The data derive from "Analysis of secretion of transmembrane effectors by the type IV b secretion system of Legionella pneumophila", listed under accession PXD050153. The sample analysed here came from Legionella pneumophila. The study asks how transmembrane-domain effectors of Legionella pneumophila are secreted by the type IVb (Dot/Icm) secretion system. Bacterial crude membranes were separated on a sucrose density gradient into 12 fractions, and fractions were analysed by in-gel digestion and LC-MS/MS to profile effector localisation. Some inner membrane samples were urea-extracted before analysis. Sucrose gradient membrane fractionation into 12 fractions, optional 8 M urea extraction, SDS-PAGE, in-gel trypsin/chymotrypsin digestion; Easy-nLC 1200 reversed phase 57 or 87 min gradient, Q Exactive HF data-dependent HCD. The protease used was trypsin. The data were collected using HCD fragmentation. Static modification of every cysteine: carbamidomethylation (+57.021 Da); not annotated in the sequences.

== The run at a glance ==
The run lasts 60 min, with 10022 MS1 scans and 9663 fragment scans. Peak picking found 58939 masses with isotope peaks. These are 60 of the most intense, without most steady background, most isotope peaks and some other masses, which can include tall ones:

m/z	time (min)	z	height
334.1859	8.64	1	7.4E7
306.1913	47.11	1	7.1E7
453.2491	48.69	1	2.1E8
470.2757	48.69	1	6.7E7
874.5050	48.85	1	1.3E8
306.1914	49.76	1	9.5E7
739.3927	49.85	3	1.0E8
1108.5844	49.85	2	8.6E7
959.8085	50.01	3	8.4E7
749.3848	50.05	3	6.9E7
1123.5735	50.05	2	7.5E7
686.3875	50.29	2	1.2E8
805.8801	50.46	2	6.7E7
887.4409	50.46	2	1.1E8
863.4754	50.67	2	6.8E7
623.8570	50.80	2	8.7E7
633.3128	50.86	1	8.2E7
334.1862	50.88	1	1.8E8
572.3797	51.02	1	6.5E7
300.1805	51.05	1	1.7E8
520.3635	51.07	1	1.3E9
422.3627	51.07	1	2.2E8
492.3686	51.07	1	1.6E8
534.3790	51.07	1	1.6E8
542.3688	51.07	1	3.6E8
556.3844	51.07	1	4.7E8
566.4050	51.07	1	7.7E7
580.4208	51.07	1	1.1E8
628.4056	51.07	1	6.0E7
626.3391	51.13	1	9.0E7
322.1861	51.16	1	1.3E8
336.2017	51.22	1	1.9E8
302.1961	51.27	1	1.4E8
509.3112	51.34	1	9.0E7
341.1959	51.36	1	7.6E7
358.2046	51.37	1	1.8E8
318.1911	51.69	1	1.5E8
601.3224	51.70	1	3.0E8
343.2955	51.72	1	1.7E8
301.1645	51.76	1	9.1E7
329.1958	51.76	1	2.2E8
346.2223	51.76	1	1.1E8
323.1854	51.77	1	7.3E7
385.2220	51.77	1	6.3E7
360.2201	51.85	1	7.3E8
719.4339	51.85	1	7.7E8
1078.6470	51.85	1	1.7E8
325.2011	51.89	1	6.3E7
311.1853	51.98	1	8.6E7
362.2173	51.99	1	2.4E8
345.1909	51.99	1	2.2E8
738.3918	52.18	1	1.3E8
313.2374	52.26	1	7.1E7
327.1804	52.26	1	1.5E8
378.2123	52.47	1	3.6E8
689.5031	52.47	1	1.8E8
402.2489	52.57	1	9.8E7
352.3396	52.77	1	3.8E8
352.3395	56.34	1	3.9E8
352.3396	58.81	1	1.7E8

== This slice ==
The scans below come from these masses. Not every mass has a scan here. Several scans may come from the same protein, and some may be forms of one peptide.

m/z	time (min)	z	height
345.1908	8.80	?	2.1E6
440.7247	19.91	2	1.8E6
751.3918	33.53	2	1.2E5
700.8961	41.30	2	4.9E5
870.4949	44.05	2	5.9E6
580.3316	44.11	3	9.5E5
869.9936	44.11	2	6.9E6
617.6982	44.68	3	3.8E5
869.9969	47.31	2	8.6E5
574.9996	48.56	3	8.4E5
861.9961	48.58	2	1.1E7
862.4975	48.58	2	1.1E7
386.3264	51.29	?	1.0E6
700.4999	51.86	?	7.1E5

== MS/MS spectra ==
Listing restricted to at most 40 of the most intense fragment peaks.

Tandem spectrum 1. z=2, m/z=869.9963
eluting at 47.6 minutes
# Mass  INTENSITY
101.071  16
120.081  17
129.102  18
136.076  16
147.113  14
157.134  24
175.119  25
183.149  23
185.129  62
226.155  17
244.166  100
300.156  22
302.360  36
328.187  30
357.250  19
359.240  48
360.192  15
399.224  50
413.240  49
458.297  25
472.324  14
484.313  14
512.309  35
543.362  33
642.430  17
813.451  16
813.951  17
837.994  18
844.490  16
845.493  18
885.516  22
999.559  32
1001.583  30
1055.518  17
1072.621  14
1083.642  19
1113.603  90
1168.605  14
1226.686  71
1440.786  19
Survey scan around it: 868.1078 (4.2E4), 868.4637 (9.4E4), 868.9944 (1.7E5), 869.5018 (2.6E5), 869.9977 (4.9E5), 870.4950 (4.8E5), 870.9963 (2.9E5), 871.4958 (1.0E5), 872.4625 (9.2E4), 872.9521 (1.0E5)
Explained peaks: 147.113 is y1, 244.166 is y2, 357.250 is y3, 458.297 is y4, 1083.642 is y10, 813.451 is y15++, 1055.518 is b10, 1168.605 is b11, 129.102 is y1-H2O, 226.155 is y2-H2O, 183.149 is a2, 837.994 is precursor-CH4SO++, 101.071 is immonium Q, 813.951 is y15++ isotope
What it could be: {"LPQGM(+15.99)IDGNLLITLPK": 0.98}
Probably co-isolated: LAIDVLNNNEVAIALR, 2+, precursor 869.50. Ions: 175.119 is y1, 185.129 is b2, 359.240 is y3, 413.240 is b4, 472.324 is y4, 512.309 is b5, 543.362 is y5, 642.430 is y6, 885.516 is y8, 999.559 is y9, 1113.603 is y10, 1226.686 is y11, 1440.786 is y13

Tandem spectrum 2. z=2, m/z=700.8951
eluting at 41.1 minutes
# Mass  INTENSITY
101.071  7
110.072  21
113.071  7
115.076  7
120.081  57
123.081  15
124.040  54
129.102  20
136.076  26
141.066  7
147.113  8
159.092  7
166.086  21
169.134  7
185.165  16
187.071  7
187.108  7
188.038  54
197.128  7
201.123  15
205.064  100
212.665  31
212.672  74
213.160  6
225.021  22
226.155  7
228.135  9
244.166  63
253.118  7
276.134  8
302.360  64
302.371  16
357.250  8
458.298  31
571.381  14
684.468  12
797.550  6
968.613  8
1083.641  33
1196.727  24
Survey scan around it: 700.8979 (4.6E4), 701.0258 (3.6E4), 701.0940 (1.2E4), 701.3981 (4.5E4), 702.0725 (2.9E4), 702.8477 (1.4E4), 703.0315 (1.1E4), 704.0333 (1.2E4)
Against scan 1, the neutral mass is about 338.20 Da lighter. The peaks in common include scan 1's y1, y2, y3, y4 and y10.
Explained peaks: 147.113 is y1, 244.166 is y2, 357.250 is y3, 458.298 is y4, 571.381 is y5, 684.468 is y6, 797.550 is y7, 968.613 is y9, 1083.641 is y10, 1196.727 is y11, 205.064 is b2, 129.102 is y1-H2O, 226.155 is y2-H2O, 141.066 is b2-CH4SO
What it could be: {"GM(+15.99)IDGNLLITLPK": 0.99}

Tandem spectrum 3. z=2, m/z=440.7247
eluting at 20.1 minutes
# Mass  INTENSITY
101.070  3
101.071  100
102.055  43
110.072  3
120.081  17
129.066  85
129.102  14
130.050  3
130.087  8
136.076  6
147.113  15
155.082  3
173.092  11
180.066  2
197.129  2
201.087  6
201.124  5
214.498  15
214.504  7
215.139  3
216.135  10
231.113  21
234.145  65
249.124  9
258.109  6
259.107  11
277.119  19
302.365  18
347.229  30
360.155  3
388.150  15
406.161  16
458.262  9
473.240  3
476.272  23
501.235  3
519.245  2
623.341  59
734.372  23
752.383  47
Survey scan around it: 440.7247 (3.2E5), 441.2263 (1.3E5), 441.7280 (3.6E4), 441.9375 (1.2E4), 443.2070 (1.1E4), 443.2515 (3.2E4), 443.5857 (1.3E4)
Explained peaks: 147.113 is y1, 234.145 is y2, 347.229 is y3, 476.272 is y4, 623.341 is y5, 752.383 is y6, 129.066 is b2, 258.109 is b3, 129.102 is y1-H2O, 130.087 is y1-NH3, 216.135 is y2-H2O, 458.262 is y4-H2O, 734.372 is y6-H2O, 101.071 is a2, 173.092 is AE-CO internal, 201.087 is AE internal, 201.124 is IS internal, 249.124 is EF-CO internal, 259.107 is EF-H2O internal, 277.119 is EF internal, 388.150 is EFE-H2O internal, 406.161 is EFE internal, 519.245 is EFEI internal, 102.055 is immonium E, 120.081 is immonium F
What it could be: {"GAEFEISK": 0.99}

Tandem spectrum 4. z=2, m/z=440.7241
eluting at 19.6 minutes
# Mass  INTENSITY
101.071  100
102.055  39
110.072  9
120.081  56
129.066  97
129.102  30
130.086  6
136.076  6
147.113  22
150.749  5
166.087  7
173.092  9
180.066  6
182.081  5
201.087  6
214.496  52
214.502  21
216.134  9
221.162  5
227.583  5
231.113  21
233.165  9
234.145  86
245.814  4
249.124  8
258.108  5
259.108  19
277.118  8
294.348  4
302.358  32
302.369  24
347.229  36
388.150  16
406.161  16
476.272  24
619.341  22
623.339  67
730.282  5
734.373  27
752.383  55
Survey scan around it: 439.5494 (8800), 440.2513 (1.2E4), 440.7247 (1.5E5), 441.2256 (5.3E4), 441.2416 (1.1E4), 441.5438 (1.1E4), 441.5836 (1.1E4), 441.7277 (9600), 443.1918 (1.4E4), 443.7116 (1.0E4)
The same precursor as scan 3. Recurring here: that scan's b2, b3, y1, y2, y3, y4, y5 and y6.
Explained peaks: 147.113 is y1, 234.145 is y2, 347.229 is y3, 476.272 is y4, 623.339 is y5, 752.383 is y6, 129.066 is b2, 258.108 is b3, 129.102 is y1-H2O, 130.086 is y1-NH3, 216.134 is y2-H2O, 734.373 is y6-H2O, 101.071 is a2, 173.092 is AE-CO internal, 201.087 is AE internal, 249.124 is EF-CO internal, 259.108 is EF-H2O internal, 277.118 is EF internal, 388.150 is EFE-H2O internal, 406.161 is EFE internal, 102.055 is immonium E, 120.081 is immonium F
What it could be: {"GAEFEISK": 0.99}

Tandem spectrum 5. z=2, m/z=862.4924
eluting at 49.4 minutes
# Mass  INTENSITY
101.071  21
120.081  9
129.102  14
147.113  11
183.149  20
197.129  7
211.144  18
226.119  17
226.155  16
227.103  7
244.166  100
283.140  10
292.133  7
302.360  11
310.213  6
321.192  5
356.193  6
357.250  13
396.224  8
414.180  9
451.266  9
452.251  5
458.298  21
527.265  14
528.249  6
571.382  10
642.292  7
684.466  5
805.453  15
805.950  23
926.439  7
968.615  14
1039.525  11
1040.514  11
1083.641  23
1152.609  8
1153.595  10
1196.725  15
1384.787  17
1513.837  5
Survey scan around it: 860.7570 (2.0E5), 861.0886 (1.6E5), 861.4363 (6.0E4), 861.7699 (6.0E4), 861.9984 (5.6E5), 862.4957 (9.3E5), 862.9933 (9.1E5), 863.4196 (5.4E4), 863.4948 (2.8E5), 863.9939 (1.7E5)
Explained peaks: 147.113 is y1, 244.166 is y2, 357.250 is y3, 458.298 is y4, 571.382 is y5, 684.466 is y6, 968.615 is y9, 1083.641 is y10, 1196.725 is y11, 1384.787 is y13, 805.453 is y15++, 211.144 is b2, 396.224 is b4, 527.265 is b5, 926.439 is b9, 1039.525 is b10, 1152.609 is b11, 129.102 is y1-H2O, 226.155 is y2-H2O, 321.192 is b3-H2O, 183.149 is a2, 226.119 is PQ internal, 283.140 is PQG internal, 414.180 is PQGM internal, 642.292 is PQGMID internal, 101.071 is immonium Q, 805.950 is y15++ isotope
What it could be: {"LPQGMIDGNLLITLPK via the M+1 peak": 0.90}

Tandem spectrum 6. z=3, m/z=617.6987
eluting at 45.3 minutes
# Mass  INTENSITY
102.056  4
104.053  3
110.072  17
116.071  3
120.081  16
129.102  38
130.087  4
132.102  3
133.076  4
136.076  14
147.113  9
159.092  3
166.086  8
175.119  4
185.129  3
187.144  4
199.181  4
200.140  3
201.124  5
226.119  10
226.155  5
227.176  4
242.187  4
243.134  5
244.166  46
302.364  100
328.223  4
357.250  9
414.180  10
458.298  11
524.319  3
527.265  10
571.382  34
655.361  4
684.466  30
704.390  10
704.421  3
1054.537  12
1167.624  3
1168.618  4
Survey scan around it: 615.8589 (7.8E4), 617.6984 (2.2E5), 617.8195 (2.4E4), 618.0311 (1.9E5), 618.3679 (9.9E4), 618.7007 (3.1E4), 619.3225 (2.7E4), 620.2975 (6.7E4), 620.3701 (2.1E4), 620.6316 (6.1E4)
Relative to scan 1, the neutral mass is about 112.10 Da heavier. Recurring here: scan 1's y1, y2, y3 and y4. Shifted by that mass: scan 1's b10 to 1167.624 (b11 here).
Explained peaks: 147.113 is y1, 244.166 is y2, 357.250 is y3, 458.298 is y4, 571.382 is y5, 684.466 is y6, 242.187 is b2, 524.319 is b5, 655.361 is b6, 1054.537 is b10, 1167.624 is b11, 129.102 is y1-H2O, 130.087 is y1-NH3, 226.155 is y2-H2O, 328.223 is LIT internal, 414.180 is PQGM internal, 527.265 is PQGMI internal, 104.053 is immonium M, 1168.618 is b11 isotope
What it could be: {"KLPQGMIDGNLLITLPK": 0.99}

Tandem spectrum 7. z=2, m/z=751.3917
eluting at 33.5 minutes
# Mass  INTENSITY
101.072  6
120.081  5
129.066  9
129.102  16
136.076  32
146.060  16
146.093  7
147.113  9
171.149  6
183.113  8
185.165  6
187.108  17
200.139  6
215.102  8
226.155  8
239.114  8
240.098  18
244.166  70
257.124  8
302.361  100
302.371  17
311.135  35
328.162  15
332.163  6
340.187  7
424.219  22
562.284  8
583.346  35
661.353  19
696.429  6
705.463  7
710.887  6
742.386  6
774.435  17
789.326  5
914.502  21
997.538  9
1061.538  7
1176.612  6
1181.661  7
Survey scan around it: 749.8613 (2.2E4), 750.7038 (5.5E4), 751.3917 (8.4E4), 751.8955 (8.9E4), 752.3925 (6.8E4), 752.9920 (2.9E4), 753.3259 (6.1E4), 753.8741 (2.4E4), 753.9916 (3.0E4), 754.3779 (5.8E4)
Explained peaks: 147.113 is y1, 244.166 is y2, 583.346 is y5, 696.429 is y6, 914.502 is y8, 1061.538 is y9, 257.124 is b2, 328.162 is b3, 129.102 is y1-H2O, 226.155 is y2-H2O, 997.538 is y9-CH4SO, 1181.661 is y11-CH4SO, 239.114 is b2-H2O, 240.098 is b2-NH3, 311.135 is b3-NH3, 424.219 is b4-NH3, 789.326 is b7-NH3, 101.072 is a1, 742.386 is precursor-H2O++, 332.163 is ALM(+15.99) internal, 340.187 is LPE internal
What it could be: {"QQALM(+15.99)AM(+15.99)LPELPK": 0.99}

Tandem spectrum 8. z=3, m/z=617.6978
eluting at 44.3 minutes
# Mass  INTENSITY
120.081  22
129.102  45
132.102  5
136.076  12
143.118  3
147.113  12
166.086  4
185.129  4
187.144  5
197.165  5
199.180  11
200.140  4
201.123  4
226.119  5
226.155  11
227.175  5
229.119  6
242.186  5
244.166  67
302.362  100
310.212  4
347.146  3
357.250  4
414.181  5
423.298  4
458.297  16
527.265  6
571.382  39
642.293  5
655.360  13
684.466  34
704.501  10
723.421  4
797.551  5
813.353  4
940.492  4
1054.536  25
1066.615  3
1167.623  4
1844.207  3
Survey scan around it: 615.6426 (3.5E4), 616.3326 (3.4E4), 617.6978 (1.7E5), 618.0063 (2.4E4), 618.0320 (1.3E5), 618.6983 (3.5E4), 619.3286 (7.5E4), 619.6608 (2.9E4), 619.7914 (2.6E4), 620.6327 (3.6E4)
The same precursor as scan 6. Recurring here: that scan's b10, b11, y1, y2, y3, y4, y5 and y6.
Explained peaks: 147.113 is y1, 244.166 is y2, 357.250 is y3, 458.297 is y4, 571.382 is y5, 684.466 is y6, 797.551 is y7, 242.186 is b2, 655.360 is b6, 940.492 is b9, 1054.536 is b10, 1167.623 is b11, 129.102 is y1-H2O, 226.155 is y2-H2O, 1066.615 is y10-NH3, 199.180 is LL-CO internal, 201.123 is ID-CO internal, 226.119 is PQ internal, 227.175 is LL internal, 229.119 is ID internal, 414.181 is PQGM internal, 527.265 is PQGMI internal, 642.293 is PQGMID internal
What it could be: {"KLPQGMIDGNLLITLPK": 0.99}

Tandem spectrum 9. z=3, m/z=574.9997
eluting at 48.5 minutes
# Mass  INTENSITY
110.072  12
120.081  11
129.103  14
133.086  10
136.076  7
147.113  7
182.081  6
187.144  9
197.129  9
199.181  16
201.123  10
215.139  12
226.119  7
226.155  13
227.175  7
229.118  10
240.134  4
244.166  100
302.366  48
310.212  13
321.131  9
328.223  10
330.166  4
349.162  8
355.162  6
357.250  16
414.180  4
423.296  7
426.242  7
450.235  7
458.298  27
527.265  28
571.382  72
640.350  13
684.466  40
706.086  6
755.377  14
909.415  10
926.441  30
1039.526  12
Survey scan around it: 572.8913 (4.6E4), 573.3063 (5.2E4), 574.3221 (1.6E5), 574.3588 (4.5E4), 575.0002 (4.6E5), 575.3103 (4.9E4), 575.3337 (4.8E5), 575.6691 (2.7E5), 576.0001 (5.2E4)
Relative to scan 1, this peptide measures about 16.00 Da lighter. Recurring here: that scan's y1, y2, y3 and y4. Shifted by that mass: that scan's b10 to 1039.526.
Explained peaks: 147.113 is y1, 244.166 is y2, 357.250 is y3, 458.298 is y4, 571.382 is y5, 684.466 is y6, 527.265 is b5, 640.350 is b6, 755.377 is b7, 926.441 is b9, 1039.526 is b10, 129.103 is y1-H2O, 226.155 is y2-H2O, 909.415 is b9-NH3, 187.144 is IT-CO internal, 197.129 is IT-H2O internal, 199.181 is LL-CO internal, 201.123 is ID-CO internal, 215.139 is IT internal, 226.119 is PQ internal, 227.175 is LL internal, 229.118 is ID internal, 310.212 is LIT-H2O internal, 328.223 is LIT internal, 414.180 is PQGM internal
What it could be: {"LPQGMIDGNLLITLPK": 0.99}

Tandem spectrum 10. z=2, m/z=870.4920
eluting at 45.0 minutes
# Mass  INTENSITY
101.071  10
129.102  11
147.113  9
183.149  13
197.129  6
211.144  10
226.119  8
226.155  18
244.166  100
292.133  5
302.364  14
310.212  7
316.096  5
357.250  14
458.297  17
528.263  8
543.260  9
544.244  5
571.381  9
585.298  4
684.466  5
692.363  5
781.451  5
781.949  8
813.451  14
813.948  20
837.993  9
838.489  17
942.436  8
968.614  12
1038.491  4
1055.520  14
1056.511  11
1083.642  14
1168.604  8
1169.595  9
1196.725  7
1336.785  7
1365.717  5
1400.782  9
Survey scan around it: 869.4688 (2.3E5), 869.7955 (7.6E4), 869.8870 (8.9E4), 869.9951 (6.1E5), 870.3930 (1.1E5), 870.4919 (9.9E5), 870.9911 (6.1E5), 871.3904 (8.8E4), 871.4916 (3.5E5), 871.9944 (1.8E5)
Explained peaks: 147.113 is y1, 244.166 is y2, 357.250 is y3, 458.297 is y4, 571.381 is y5, 684.466 is y6, 968.614 is y9, 1083.642 is y10, 1196.725 is y11, 1400.782 is y13, 813.451 is y15++, 211.144 is b2, 543.260 is b5, 942.436 is b9, 1055.520 is b10, 1168.604 is b11, 129.102 is y1-H2O, 226.155 is y2-H2O, 1336.785 is y13-CH4SO, 781.451 is y15-CH4SO++, 1038.491 is b10-NH3, 1365.717 is b13-NH3, 183.149 is a2, 837.993 is precursor-CH4SO++, 226.119 is PQ internal, 101.071 is immonium Q, 781.949 is y15-CH4SO++ isotope, 813.948 is y15++ isotope, 838.489 is precursor-CH4SO++ isotope
What it could be: {"LPQGM(+15.99)IDGNLLITLPK via the M+1 peak": 0.90}

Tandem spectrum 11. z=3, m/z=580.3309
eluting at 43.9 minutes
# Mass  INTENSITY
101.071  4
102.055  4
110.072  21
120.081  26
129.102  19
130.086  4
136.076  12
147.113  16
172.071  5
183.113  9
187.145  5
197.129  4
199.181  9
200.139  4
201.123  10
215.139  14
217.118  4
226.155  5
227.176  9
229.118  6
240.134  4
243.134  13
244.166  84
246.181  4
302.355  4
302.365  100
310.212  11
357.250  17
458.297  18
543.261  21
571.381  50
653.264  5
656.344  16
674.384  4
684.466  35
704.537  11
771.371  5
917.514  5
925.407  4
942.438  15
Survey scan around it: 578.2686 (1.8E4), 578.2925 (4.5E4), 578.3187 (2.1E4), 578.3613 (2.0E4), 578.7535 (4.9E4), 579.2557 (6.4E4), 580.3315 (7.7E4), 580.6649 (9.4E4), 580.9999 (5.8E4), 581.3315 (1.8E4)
The same neutral mass as scan 1, in a different charge state, but 4 min earlier. Shared peaks include that scan's y1, y2, y3 and y4.
Explained peaks: 147.113 is y1, 244.166 is y2, 357.250 is y3, 458.297 is y4, 571.381 is y5, 684.466 is y6, 543.261 is b5, 656.344 is b6, 771.371 is b7, 942.438 is b9, 129.102 is y1-H2O, 130.086 is y1-NH3, 226.155 is y2-H2O, 925.407 is b9-NH3, 172.071 is GN internal, 187.145 is IT-CO internal, 197.129 is IT-H2O internal, 199.181 is LL-CO internal, 201.123 is ID-CO internal, 215.139 is IT internal, 227.176 is LL internal, 229.118 is ID internal, 101.071 is immonium Q
What it could be: {"LPQGM(+15.99)IDGNLLITLPK": 0.99}

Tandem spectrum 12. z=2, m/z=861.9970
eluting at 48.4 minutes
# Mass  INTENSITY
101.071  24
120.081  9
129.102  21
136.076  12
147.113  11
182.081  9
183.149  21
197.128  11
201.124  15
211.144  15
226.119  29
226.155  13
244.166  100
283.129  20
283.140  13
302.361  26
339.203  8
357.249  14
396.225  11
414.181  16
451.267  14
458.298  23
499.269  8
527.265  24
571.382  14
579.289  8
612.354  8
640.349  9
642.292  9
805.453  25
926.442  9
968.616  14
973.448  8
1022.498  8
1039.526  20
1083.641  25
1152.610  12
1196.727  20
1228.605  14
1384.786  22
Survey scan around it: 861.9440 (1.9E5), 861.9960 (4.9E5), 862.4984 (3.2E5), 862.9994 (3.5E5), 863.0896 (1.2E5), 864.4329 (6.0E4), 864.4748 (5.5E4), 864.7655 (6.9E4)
The same neutral mass as scan 9, at another charge and at about the same time. Shared peaks include scan 9's b6, b9, b10, y1, y2, y3, y4 and y5.
Explained peaks: 147.113 is y1, 244.166 is y2, 357.249 is y3, 458.298 is y4, 571.382 is y5, 968.616 is y9, 1083.641 is y10, 1196.727 is y11, 1384.786 is y13, 805.453 is y15++, 211.144 is b2, 339.203 is b3, 396.225 is b4, 527.265 is b5, 640.349 is b6, 926.442 is b9, 1039.526 is b10, 1152.610 is b11, 129.102 is y1-H2O, 226.155 is y2-H2O, 1022.498 is b10-NH3, 183.149 is a2, 499.269 is a5, 612.354 is a6, 226.119 is PQ internal, 283.140 is PQG internal, 414.181 is PQGM internal, 642.292 is PQGMID internal, 101.071 is immonium Q
What it could be: {"LPQGMIDGNLLITLPK": 0.99}

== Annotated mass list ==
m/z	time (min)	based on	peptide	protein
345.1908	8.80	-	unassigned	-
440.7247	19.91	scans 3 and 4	GAEFEISK	DUF945 domain-containing protein (A0AAN5T1A0)
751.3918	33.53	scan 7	QQALM(+15.99)AM(+15.99)LPELPK	DUF945 domain-containing protein (A0AAN5T1A0)
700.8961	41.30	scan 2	GM(+15.99)IDGNLLITLPK	DUF945 domain-containing protein (A0AAN5T1A0)
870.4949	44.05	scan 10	LPQGM(+15.99)IDGNLLITLPK via the M+1 peak	DUF945 domain-containing protein (A0AAN5T1A0)
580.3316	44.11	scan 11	LPQGM(+15.99)IDGNLLITLPK	DUF945 domain-containing protein (A0AAN5T1A0)
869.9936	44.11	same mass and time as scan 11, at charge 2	LPQGM(+15.99)IDGNLLITLPK	DUF945 domain-containing protein (A0AAN5T1A0)
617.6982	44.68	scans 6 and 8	KLPQGMIDGNLLITLPK	DUF945 domain-containing protein (A0AAN5T1A0)
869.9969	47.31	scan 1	LPQGM(+15.99)IDGNLLITLPK	DUF945 domain-containing protein (A0AAN5T1A0)
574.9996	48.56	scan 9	LPQGMIDGNLLITLPK	DUF945 domain-containing protein (A0AAN5T1A0)
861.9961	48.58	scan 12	LPQGMIDGNLLITLPK	DUF945 domain-containing protein (A0AAN5T1A0)
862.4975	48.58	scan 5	LPQGMIDGNLLITLPK via the M+1 peak	DUF945 domain-containing protein (A0AAN5T1A0)
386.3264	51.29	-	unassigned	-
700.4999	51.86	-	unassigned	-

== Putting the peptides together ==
- Scans 1, 2, 3, 4, 5, 6, 7, 8, 9, 10, 11 and 12: 5 peptides of DUF945 domain-containing protein (JBJ86_08235, A0AAN5T1A0). These scans cover residues 330-342, 347-354 and 358-374 of its 494 residues.